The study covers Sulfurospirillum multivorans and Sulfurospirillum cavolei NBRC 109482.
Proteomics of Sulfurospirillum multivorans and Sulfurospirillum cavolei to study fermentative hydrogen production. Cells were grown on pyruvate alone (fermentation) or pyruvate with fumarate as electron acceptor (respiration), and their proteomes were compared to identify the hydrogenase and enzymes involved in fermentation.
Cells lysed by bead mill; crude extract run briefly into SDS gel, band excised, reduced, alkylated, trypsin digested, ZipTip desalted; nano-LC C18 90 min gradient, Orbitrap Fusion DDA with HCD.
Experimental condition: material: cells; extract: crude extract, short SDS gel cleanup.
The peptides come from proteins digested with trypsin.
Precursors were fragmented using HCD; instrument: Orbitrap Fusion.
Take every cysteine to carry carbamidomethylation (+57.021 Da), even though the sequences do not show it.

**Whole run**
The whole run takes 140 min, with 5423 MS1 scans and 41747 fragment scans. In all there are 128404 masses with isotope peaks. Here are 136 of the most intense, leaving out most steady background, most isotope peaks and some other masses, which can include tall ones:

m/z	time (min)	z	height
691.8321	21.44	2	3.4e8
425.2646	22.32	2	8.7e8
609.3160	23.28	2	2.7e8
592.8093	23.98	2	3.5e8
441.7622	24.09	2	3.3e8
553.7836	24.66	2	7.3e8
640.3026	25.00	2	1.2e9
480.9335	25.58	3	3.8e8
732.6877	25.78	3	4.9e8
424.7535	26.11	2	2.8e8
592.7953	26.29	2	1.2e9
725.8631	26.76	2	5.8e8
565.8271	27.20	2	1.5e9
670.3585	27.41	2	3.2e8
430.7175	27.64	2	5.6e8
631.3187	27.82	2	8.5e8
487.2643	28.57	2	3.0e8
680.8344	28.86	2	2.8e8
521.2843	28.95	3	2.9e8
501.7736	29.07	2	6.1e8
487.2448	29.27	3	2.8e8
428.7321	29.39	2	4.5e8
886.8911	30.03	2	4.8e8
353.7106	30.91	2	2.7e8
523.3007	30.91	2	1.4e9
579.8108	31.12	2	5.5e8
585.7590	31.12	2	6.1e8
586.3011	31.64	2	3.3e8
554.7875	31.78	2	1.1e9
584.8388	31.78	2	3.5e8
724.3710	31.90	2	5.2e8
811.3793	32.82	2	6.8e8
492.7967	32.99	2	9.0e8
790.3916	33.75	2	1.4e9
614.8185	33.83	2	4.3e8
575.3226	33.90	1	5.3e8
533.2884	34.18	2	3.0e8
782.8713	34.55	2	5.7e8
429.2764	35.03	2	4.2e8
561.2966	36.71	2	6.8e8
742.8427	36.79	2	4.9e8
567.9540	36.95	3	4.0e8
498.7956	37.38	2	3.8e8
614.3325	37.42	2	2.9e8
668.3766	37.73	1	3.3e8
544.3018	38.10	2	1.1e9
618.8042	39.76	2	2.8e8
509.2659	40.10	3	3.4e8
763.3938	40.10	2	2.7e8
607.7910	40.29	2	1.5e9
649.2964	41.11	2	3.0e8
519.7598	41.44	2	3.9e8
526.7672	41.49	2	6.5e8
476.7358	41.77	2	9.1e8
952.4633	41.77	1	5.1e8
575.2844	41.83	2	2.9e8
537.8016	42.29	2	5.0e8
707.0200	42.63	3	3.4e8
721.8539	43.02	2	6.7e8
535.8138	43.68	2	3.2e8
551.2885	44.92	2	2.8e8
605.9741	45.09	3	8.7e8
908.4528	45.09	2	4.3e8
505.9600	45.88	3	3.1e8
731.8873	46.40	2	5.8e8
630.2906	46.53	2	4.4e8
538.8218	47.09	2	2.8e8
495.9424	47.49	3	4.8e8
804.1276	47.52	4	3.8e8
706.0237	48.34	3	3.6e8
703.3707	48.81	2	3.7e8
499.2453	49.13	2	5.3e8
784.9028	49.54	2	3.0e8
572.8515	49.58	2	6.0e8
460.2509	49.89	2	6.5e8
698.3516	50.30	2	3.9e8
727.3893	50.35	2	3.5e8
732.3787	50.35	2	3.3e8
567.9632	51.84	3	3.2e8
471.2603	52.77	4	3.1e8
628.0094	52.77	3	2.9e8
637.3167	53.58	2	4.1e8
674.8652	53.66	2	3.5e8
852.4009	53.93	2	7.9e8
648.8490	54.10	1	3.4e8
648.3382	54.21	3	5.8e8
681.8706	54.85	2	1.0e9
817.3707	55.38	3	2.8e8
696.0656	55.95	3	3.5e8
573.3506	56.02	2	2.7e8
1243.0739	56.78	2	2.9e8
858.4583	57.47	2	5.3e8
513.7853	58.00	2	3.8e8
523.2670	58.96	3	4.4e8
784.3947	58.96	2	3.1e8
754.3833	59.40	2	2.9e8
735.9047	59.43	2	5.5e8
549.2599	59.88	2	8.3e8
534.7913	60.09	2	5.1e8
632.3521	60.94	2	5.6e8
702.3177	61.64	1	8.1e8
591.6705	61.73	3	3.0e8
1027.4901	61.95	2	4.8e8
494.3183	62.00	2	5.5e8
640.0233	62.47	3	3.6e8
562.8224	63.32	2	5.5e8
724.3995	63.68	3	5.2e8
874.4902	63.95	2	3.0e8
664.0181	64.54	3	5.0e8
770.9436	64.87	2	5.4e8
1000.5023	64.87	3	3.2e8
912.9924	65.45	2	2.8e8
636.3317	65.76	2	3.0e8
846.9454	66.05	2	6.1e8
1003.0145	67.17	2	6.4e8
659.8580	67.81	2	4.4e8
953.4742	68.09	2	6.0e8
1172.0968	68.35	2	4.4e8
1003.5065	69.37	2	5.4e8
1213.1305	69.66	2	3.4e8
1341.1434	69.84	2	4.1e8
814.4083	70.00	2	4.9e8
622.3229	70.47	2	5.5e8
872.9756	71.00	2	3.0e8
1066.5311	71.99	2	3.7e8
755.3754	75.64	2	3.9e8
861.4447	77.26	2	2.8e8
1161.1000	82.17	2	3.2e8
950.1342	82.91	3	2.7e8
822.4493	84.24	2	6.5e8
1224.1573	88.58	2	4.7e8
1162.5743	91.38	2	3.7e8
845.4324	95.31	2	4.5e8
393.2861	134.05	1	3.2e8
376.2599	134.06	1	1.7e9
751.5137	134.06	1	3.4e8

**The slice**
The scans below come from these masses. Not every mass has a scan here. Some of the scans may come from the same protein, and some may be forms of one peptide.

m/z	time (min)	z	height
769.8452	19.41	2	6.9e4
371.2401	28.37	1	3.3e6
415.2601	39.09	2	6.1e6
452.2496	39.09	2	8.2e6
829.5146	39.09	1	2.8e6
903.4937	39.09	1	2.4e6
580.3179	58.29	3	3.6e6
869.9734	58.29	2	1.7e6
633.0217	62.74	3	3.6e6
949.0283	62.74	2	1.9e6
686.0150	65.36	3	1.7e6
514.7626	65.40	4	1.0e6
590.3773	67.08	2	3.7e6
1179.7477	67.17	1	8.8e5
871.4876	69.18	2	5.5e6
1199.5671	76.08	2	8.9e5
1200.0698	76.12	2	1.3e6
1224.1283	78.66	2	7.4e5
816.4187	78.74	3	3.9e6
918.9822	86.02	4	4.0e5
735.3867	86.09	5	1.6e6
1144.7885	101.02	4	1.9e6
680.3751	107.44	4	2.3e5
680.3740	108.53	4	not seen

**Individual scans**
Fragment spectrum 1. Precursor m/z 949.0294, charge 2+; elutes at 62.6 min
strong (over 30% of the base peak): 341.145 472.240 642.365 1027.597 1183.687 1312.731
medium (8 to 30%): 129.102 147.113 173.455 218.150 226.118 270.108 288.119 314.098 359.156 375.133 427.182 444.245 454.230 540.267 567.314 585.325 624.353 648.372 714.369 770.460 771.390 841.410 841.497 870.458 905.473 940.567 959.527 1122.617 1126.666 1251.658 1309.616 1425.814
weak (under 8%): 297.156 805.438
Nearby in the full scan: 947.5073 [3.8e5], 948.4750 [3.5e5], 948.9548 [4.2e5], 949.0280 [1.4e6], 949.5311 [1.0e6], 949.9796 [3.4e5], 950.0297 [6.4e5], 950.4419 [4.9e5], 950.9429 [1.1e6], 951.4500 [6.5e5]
Labelled peaks: y1 at 147.11, y2 at 218.15, y6 at 642.37, y7 at 770.46, y8 at 841.50, y9 at 940.57, y10 at 1027.60, y11 at 1126.67, y12 at 1183.69, y13 at 1312.73, y14 at 1425.81, b3 at 288.12, b4 at 359.16, b5 at 472.24, b6 at 585.33, b7 at 714.37, b8 at 771.39, b9 at 870.46, y1-H2O at 129.10, b3-H2O at 270.11, b4-H2O at 341.15, b5-H2O at 454.23, b6-H2O at 567.31, a5 at 444.25
Matches:
* DATALLEGVSVAKPPMVAK (99%)

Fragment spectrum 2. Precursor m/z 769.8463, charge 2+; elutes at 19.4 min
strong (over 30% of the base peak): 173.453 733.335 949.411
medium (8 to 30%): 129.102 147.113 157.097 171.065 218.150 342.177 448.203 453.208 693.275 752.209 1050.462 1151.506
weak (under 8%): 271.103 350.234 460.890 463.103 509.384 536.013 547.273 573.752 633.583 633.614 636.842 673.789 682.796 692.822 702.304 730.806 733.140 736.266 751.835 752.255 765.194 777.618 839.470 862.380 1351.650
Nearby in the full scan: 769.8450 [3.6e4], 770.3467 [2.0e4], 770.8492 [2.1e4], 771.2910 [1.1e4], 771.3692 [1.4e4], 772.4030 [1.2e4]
Labelled peaks: y1 at 147.11, y2 at 218.15, y4 at 448.20, y5 at 547.27, y7 at 733.34, y8 at 862.38, y9 at 949.41, y10 at 1050.46, y11 at 1151.51, b2 at 157.10, y14-H2O²⁺ at 682.80, a2 at 129.10
Matches:
* VGSGSTTSEGEVDDAK (75%)

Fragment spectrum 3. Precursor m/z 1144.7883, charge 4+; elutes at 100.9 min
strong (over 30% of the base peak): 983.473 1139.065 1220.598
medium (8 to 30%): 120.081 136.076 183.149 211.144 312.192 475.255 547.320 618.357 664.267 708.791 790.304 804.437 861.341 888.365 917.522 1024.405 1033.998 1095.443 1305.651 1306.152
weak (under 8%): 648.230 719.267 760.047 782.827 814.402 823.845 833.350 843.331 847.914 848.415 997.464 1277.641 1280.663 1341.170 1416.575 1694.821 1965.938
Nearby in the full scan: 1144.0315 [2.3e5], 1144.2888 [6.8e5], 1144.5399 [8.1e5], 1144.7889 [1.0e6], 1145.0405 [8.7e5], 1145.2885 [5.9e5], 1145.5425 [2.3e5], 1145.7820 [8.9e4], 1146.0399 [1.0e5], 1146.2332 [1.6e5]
Labelled peaks: none
Matches: no reliable match

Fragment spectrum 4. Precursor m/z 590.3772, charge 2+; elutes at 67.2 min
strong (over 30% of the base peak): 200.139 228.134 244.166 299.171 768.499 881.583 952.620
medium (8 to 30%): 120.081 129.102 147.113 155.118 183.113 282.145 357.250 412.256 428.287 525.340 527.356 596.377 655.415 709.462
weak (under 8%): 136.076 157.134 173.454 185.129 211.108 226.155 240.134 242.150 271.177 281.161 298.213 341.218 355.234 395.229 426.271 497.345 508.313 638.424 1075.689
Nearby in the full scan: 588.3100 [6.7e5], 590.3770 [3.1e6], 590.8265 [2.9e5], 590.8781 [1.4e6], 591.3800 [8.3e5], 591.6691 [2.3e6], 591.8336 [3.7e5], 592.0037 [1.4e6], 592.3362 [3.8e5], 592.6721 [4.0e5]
Labelled peaks: y1 at 147.11, y2 at 244.17, y3 at 357.25, y4 at 428.29, y5 at 527.36, y6 at 655.42, y7 at 768.50, y8 at 881.58, y9 at 952.62, b2 at 228.13, b3 at 299.17, b4 at 412.26, b5 at 525.34, y1-H2O at 129.10, y2-H2O at 226.16, b2-NH3 at 211.11, b3-H2O at 281.16, b3-NH3 at 282.15, b4-NH3 at 395.23, b5-NH3 at 508.31, a2 at 200.14, a3 at 271.18, a5 at 497.35, int(LA-CO) at 157.13, int(LA) at 185.13, int(LQ) at 242.15, int(LAL) at 298.21, int(LQV) at 341.22, int(LLQ) at 355.23, int(ALLQ) at 426.27
Matches:
* NLALLQVALPK (99%)

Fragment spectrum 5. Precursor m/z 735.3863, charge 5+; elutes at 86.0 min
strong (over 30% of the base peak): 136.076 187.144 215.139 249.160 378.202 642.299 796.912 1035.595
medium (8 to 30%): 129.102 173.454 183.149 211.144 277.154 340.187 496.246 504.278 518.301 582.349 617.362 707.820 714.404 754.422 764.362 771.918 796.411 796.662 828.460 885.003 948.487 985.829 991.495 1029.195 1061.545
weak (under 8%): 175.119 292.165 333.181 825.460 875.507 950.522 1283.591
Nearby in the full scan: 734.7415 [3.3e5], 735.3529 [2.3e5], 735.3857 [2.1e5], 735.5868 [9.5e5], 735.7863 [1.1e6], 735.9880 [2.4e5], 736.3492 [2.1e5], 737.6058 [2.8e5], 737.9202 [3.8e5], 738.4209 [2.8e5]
Labelled peaks: y1 at 175.12, y4 at 504.28, y5 at 617.36, y6 at 754.42, y7 at 825.46, y9 at 1035.60, y9²⁺ at 518.30, y10²⁺ at 582.35, y12²⁺ at 714.40, y13²⁺ at 771.92, y14²⁺ at 828.46, y15²⁺ at 885.00, y16²⁺ at 950.52, y24³⁺ at 948.49, y25³⁺ at 991.50, y26³⁺ at 1029.20, y27³⁺ at 1061.55, b2 at 215.14, b3 at 378.20, a2 at 187.14, int(IP-CO) at 183.15, int(IP) at 211.14, int(LY-CO) at 249.16, int(LY) at 277.15, int(YK) at 292.17, int(PLE) at 340.19, Y immonium at 136.08
Matches:
* TLYIPLEGLSHQEYEMLLDTYKPIAHLSIER (99%)

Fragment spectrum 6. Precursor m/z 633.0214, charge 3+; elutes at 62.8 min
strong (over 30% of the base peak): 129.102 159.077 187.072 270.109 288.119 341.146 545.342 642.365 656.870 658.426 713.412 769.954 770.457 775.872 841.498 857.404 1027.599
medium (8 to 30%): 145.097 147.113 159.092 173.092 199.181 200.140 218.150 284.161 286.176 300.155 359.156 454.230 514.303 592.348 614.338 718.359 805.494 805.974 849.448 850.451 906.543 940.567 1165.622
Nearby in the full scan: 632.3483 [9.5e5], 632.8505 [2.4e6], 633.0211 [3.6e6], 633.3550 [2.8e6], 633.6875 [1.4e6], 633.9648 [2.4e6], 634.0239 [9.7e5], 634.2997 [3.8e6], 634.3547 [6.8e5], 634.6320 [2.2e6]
Same neutral mass as scan 1, at another charge and at about the same time. The peaks in common include that scan's b4, y1, y2, y6, y7, y8, y9 and y10.
Labelled peaks: y1 at 147.11, y2 at 218.15, y6 at 642.37, y7 at 770.46, y8 at 841.50, y9 at 940.57, y10 at 1027.60, y10²⁺ at 514.30, y12²⁺ at 592.35, y13²⁺ at 656.87, y14²⁺ at 713.41, y15²⁺ at 769.95, b2 at 187.07, b3 at 288.12, b4 at 359.16, y1-H2O at 129.10, y2-H2O at 200.14, b3-H2O at 270.11, b4-H2O at 341.15, b5-H2O at 454.23, a2 at 159.08, int(AT-CO) at 145.10, int(AT) at 173.09, int(TAL) at 286.18, int(LEG) at 300.16
Matches:
* DATALLEGVSVAKPPMVAK (99%)

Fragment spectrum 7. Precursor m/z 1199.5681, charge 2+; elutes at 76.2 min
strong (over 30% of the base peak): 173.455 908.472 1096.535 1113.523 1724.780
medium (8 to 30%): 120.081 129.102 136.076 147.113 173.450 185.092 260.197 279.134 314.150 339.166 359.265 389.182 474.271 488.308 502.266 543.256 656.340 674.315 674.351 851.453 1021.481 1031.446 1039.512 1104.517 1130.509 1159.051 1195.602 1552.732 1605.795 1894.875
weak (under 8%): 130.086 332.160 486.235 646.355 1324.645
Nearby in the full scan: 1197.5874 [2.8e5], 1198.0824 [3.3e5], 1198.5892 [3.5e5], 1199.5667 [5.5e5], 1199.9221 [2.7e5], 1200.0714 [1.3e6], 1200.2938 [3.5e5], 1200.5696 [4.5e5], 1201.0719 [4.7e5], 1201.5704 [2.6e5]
Labelled peaks: y1 at 147.11, y2 at 260.20, y3 at 359.27, y4 at 488.31, y7 at 851.45, y8 at 908.47, y9 at 1039.51, y10 at 1096.54, y11 at 1195.60, y12 at 1324.65, y15 at 1552.73, y17 at 1724.78, y19 at 1894.88, y20²⁺ at 1021.48, y22²⁺ at 1113.52, b7 at 674.35, y1-H2O at 129.10, y1-NH3 at 130.09, y22-H2O²⁺ at 1104.52, b4-H2O at 339.17, b5-H2O at 486.24, b6-H2O at 543.26, b7-H2O at 656.34, a7 at 646.36, int(PS) at 185.09, int(PSF-H2O) at 314.15, int(PSF) at 332.16, int(PSFG) at 389.18, int(PSFGI) at 502.27, F immonium at 120.08
Matches:
* TAPSFGIGDGGNEVGMGSFEEVLK (99%)

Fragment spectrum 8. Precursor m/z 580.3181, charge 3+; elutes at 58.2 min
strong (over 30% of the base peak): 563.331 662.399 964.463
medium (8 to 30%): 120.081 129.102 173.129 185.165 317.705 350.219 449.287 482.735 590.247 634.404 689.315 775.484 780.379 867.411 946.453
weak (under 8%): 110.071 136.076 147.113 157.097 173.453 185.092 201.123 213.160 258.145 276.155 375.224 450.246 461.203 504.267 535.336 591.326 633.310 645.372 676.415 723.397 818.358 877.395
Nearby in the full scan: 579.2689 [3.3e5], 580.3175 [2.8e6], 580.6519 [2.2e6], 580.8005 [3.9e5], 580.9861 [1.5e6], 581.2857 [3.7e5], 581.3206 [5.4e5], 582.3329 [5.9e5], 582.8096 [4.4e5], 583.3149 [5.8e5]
Labelled peaks: y1 at 147.11, y2 at 276.16, y3 at 375.22, y4 at 504.27, y5 at 633.31, y6 at 780.38, y7 at 867.41, y8 at 964.46, y8²⁺ at 482.74, b2 at 213.16, b3 at 350.22, b4 at 449.29, b5 at 563.33, b6 at 662.40, b7 at 775.48, y1-H2O at 129.10, y2-H2O at 258.15, y8-H2O at 946.45, b6-NH3 at 645.37, b13-H2O²⁺ at 723.40, a2 at 185.17, a5 at 535.34, a6 at 634.40, int(PS-CO) at 157.10, int(PS) at 185.09, int(HVNV) at 450.25, int(PSFE) at 461.20, int(PSFEE) at 590.25, int(PSFEEV) at 689.32, H immonium at 110.07, F immonium at 120.08
Matches:
* VLHVNVLPSFEEVEK (99%)

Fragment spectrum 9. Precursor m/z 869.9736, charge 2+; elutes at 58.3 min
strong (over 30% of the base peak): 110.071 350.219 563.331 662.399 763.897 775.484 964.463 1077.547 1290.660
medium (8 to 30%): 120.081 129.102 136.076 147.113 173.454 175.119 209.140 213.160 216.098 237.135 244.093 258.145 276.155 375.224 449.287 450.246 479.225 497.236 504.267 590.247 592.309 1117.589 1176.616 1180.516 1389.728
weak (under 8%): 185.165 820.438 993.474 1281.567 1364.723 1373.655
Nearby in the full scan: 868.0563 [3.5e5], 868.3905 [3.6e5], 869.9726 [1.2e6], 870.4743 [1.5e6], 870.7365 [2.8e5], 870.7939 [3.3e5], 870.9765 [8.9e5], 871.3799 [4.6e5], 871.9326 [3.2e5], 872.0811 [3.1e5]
Same neutral mass as scan 8, in a different charge state and at about the same time. Shared peaks include that scan's b5, b6, b7, y1, y2, y3, y4 and y8.
Labelled peaks: y1 at 147.11, y2 at 276.16, y3 at 375.22, y4 at 504.27, y8 at 964.46, y9 at 1077.55, y10 at 1176.62, y11 at 1290.66, y12 at 1389.73, y13²⁺ at 763.90, y14²⁺ at 820.44, b2 at 213.16, b3 at 350.22, b4 at 449.29, b5 at 563.33, b6 at 662.40, b7 at 775.48, b12 at 1364.72, y1-H2O at 129.10, y2-H2O at 258.15, a2 at 185.17, int(HV-CO) at 209.14, int(HV) at 237.14, int(HVNV) at 450.25, int(PSFEE) at 590.25, H immonium at 110.07, F immonium at 120.08
Matches:
* VLHVNVLPSFEEVEK (99%)

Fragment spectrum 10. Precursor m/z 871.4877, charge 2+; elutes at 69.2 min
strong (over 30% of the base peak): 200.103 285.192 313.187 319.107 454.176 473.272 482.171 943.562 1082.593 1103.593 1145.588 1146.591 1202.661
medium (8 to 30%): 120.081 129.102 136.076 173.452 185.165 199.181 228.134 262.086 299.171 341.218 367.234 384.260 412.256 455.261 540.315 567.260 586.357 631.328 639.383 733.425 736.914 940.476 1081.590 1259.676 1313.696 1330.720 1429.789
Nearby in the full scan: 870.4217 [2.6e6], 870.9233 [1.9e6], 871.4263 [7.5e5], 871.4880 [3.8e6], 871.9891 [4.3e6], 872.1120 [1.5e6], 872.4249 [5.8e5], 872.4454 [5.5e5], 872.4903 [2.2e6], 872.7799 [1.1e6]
Labelled peaks: y5 at 473.27, y6 at 586.36, y7 at 733.43, y9 at 943.56, y10 at 1103.59, y11 at 1202.66, y12 at 1330.72, y13 at 1429.79, b3 at 200.10, b4 at 313.19, b5 at 412.26, b6 at 540.32, b7 at 639.38, y1-H2O at 129.10, y5-H2O at 455.26, y12-NH3 at 1313.70, a4 at 285.19, a5 at 384.26, int(VQ) at 228.13, int(IVQ) at 341.22, F immonium at 120.08
Matches:
* AGAIVQVCPLFLPTAGK (99%)

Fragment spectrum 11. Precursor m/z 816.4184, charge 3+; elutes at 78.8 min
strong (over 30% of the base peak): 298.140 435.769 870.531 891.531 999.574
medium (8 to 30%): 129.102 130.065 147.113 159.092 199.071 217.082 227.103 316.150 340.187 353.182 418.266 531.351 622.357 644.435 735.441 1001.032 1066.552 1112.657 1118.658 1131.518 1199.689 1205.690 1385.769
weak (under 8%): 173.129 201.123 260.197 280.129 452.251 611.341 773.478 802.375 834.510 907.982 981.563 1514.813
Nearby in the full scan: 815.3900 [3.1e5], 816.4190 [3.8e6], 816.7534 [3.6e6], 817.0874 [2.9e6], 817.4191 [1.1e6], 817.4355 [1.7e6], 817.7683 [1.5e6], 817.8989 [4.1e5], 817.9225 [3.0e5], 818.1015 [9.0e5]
Labelled peaks: y1 at 147.11, y2 at 260.20, y4 at 418.27, y5 at 531.35, y6 at 644.44, y7 at 773.48, y8 at 870.53, y8²⁺ at 435.77, y9 at 999.57, y10 at 1112.66, y11 at 1199.69, y12 at 1385.77, y13 at 1514.81, y16²⁺ at 907.98, y18²⁺ at 1001.03, y19²⁺ at 1066.55, b2 at 217.08, b3 at 316.15, y1-H2O at 129.10, y4-NH3²⁺ at 201.12, y9-H2O at 981.56, b2-H2O at 199.07, b3-H2O at 298.14, int(EP) at 227.10, int(IEP) at 340.19, int(PEILSA) at 611.34, W immonium at 159.09
Matches:
* ESVMSVDGKEWSIEPEILSALK (99%)
Likely co-fragmented peptide: GIADTQQTCGVLSGGIGVLGLYAAK/3 at m/z 817.10, with y4 at 452.25, y6 at 622.36, y7 at 735.44, y8 at 834.51, y9 at 891.53, y12 at 1118.66, b11 at 1131.52, y13 at 1205.69

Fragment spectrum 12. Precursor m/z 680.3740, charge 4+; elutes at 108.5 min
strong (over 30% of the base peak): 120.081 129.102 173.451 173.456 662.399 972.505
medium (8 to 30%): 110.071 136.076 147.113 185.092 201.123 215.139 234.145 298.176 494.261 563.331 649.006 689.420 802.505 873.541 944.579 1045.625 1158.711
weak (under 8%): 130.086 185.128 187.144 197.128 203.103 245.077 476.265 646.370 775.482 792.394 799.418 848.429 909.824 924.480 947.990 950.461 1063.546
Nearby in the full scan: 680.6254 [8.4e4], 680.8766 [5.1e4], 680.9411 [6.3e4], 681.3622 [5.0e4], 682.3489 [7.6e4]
Compared with scan 9, the neutral mass is about 979.53 Da heavier. Shared peaks include scan 9's b5, b6, b7 and y1.
Labelled peaks: y1 at 147.11, y2 at 234.15, y16²⁺ at 972.51, b5 at 563.33, b6 at 662.40, b7 at 775.48, y1-H2O at 129.10, y1-NH3 at 130.09, y4-NH3²⁺ at 215.14, int(LPS) at 298.18, H immonium at 110.07, F immonium at 120.08, Y immonium at 136.08
Matches:
* VLHVNVLPSFEEVEKYLEFIVSK (90%)

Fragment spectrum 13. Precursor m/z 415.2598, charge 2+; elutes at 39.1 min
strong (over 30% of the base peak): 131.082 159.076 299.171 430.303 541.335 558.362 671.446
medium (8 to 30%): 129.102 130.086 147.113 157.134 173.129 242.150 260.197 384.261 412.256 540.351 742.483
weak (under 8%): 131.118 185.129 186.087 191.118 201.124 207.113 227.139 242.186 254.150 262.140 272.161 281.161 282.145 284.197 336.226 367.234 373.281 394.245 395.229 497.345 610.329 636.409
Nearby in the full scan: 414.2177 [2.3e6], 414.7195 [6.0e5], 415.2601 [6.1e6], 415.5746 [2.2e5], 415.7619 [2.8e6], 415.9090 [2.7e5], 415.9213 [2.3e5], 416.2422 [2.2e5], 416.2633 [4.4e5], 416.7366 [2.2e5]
Labelled peaks: y1 at 147.11, y2 at 260.20, y3 at 373.28, y4 at 430.30, y5 at 558.36, y6 at 671.45, y6²⁺ at 336.23, y7 at 742.48, b2 at 159.08, b3 at 272.16, y1-H2O at 129.10, y1-NH3 at 130.09, y2-H2O at 242.19, y5-NH3 at 541.34, b3-H2O at 254.15, a2 at 131.08, int(AL-CO) at 157.13, int(AL) at 185.13, int(QG) at 186.09, int(LQ) at 242.15, int(GLI) at 284.20, int(LQG) at 299.17, int(LQGL) at 412.26
Matches:
* SALQGLIK (99%)

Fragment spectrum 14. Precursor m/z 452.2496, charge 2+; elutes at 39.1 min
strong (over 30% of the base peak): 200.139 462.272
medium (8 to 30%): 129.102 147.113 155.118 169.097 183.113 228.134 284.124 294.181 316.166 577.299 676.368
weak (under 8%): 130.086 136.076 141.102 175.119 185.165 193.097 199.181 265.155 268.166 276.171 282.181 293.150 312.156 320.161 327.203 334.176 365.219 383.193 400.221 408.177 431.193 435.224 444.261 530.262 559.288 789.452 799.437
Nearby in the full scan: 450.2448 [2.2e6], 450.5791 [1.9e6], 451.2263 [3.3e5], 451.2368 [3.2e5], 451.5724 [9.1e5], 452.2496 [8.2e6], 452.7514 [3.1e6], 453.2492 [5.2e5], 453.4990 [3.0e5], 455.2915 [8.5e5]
Labelled peaks: y1 at 147.11, y2 at 294.18, y3 at 365.22, y4 at 462.27, y5 at 577.30, y6 at 676.37, y7 at 789.45, b2 at 228.13, b3 at 327.20, y1-H2O at 129.10, y1-NH3 at 130.09, y2-H2O at 276.17, y4-H2O at 444.26, y5-H2O at 559.29, a2 at 200.14, int(PA-CO) at 141.10, int(PA) at 169.10, int(DPA) at 284.12, int(VDP) at 312.16, int(PAF) at 316.17, int(VDPA) at 383.19, int(DPAF) at 431.19
Matches:
* NLVDPAFK (99%)

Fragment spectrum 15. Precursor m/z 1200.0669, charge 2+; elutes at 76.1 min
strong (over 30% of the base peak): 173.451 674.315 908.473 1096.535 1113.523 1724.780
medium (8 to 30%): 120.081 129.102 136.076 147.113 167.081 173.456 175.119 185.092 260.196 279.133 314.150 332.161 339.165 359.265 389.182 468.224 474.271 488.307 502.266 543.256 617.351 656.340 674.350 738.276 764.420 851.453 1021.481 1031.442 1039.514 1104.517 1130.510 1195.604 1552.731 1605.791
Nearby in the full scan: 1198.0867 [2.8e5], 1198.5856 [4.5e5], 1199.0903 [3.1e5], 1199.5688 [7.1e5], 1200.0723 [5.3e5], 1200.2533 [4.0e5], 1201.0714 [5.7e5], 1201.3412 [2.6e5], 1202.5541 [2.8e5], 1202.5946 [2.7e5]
Labelled peaks: y1 at 147.11, y2 at 260.20, y3 at 359.27, y4 at 488.31, y5 at 617.35, y6 at 764.42, y7 at 851.45, y8 at 908.47, y9 at 1039.51, y10 at 1096.54, y11 at 1195.60, y15 at 1552.73, y17 at 1724.78, y20²⁺ at 1021.48, y22²⁺ at 1113.52, b7 at 674.35, y1-H2O at 129.10, y22-H2O²⁺ at 1104.52, b4-H2O at 339.17, b6-H2O at 543.26, b7-H2O at 656.34, int(PS-H2O) at 167.08, int(PS) at 185.09, int(PSF-H2O) at 314.15, int(PSF) at 332.16, int(PSFG) at 389.18, int(PSFGI) at 502.27, F immonium at 120.08
Matches:
* TAPSFGIGDGGNEVGMGSFEEVLK selected as M+1 (99%)

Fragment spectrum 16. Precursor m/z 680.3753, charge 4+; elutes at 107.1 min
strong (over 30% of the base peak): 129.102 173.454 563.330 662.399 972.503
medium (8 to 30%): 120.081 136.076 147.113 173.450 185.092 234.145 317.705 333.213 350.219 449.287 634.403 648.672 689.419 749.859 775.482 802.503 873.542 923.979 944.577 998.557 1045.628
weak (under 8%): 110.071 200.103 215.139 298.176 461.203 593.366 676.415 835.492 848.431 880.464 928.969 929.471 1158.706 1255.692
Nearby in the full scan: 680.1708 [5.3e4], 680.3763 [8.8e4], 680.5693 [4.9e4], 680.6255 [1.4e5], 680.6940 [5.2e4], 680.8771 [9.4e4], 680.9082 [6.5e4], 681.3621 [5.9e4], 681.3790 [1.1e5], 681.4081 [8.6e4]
Same precursor as scan 12. Shared peaks include that scan's b5, b6, b7, y1, y2 and y16²⁺.
Labelled peaks: y1 at 147.11, y2 at 234.15, y3 at 333.21, y5 at 593.37, y7 at 835.49, y8 at 998.56, y10 at 1255.69, y14²⁺ at 880.46, y15²⁺ at 923.98, y16²⁺ at 972.50, y16³⁺ at 648.67, b3 at 350.22, b4 at 449.29, b5 at 563.33, b6 at 662.40, b7 at 775.48, y1-H2O at 129.10, y4-NH3²⁺ at 215.14, a6 at 634.40, int(PS) at 185.09, int(LPS) at 298.18, int(PSFE) at 461.20, H immonium at 110.07, F immonium at 120.08, Y immonium at 136.08
Matches:
* VLHVNVLPSFEEVEKYLEFIVSK (99%)

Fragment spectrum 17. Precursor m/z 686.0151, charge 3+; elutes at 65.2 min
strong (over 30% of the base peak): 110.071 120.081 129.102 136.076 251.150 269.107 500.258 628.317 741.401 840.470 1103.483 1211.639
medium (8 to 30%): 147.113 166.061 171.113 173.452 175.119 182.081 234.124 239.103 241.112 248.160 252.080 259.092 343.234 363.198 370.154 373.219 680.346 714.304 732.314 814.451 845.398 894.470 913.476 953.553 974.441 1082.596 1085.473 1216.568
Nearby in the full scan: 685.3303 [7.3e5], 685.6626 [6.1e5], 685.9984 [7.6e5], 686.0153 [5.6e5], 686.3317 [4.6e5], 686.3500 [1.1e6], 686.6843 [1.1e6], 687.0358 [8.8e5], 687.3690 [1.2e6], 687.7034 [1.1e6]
Labelled peaks: y1 at 175.12, y3 at 363.20, y4 at 500.26, y5 at 628.32, y6 at 741.40, y7 at 840.47, y8 at 953.55, y9 at 1082.60, y10 at 1211.64, y15²⁺ at 894.47, b2 at 269.11, b3 at 370.15, b6 at 732.31, b7 at 845.40, b8 at 974.44, b9 at 1103.48, b10 at 1216.57, b6-H2O at 714.30, b9-H2O at 1085.47, a2 at 241.11, parent-NH3³⁺ at 680.35, int(EE) at 259.09, H immonium at 110.07, F immonium at 120.08
Matches:
* MHTFNTIEEIVLQHSTR (99%)

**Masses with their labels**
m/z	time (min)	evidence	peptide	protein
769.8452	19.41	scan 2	VGSGSTTSEGEVDDAK (uncertain)	-
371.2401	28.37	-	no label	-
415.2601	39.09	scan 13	SALQGLIK	DsrE/DsrF-like family protein (A0AA86ANQ2)
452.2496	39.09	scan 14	NLVDPAFK	DsrE/DsrF-like family protein (A0AA86ANQ2)
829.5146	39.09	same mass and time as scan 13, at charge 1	SALQGLIK	DsrE/DsrF-like family protein (A0AA86ANQ2)
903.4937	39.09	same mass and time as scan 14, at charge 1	NLVDPAFK	DsrE/DsrF-like family protein (A0AA86ANQ2)
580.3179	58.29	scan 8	VLHVNVLPSFEEVEK	D-glutamate cyclase-like C-terminal domain-containing protein (A0AA86AK36)
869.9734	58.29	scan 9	VLHVNVLPSFEEVEK	D-glutamate cyclase-like C-terminal domain-containing protein (A0AA86AK36)
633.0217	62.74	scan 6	DATALLEGVSVAKPPMVAK	DsrE/DsrF-like family protein (A0AA86ANQ2)
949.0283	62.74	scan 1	DATALLEGVSVAKPPMVAK	DsrE/DsrF-like family protein (A0AA86ANQ2)
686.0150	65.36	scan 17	MHTFNTIEEIVLQHSTR	D-glutamate cyclase-like C-terminal domain-containing protein (A0AA86AK36)
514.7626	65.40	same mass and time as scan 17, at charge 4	MHTFNTIEEIVLQHSTR	D-glutamate cyclase-like C-terminal domain-containing protein (A0AA86AK36)
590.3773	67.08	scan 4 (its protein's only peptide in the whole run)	NLALLQVALPK	Cell division protein FtsX (A0AA86DYX9) (rests on one peptide)
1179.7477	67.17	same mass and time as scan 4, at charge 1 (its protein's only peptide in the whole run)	NLALLQVALPK	Cell division protein FtsX (A0AA86DYX9) (rests on one peptide)
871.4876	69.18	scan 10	AGAIVQVCPLFLPTAGK	DsrE/DsrF-like family protein (A0AA86ANQ2)
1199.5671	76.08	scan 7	TAPSFGIGDGGNEVGMGSFEEVLK	D-glutamate cyclase-like C-terminal domain-containing protein (A0AA86AK36)
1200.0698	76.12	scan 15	TAPSFGIGDGGNEVGMGSFEEVLK selected as M+1	D-glutamate cyclase-like C-terminal domain-containing protein (A0AA86AK36)
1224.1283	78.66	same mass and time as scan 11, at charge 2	ESVMSVDGKEWSIEPEILSALK	D-glutamate cyclase-like C-terminal domain-containing protein (A0AA86AK36)
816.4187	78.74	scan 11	ESVMSVDGKEWSIEPEILSALK	D-glutamate cyclase-like C-terminal domain-containing protein (A0AA86AK36)
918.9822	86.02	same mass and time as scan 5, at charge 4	TLYIPLEGLSHQEYEMLLDTYKPIAHLSIER	D-glutamate cyclase-like C-terminal domain-containing protein (A0AA86AK36)
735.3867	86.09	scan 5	TLYIPLEGLSHQEYEMLLDTYKPIAHLSIER	D-glutamate cyclase-like C-terminal domain-containing protein (A0AA86AK36)
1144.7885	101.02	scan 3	no label	-
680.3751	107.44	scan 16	VLHVNVLPSFEEVEKYLEFIVSK	D-glutamate cyclase-like C-terminal domain-containing protein (A0AA86AK36)
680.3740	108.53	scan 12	VLHVNVLPSFEEVEKYLEFIVSK	D-glutamate cyclase-like C-terminal domain-containing protein (A0AA86AK36)

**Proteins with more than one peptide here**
- Scans 1, 6, 10, 13 and 14: 4 peptides of DsrE/DsrF-like family protein (SMUL_2989, A0AA86ANQ2). These scans cover residues 89-140 of its 144 residues.
- Scans 5, 7, 8, 9, 11, 12, 15, 16 and 17: 6 peptides of D-glutamate cyclase-like C-terminal domain-containing protein (SMUL_0453, A0AA86AK36). These scans cover residues 20-36, 116-146, 180-203, 239-261 and 270-291 of its 297 residues.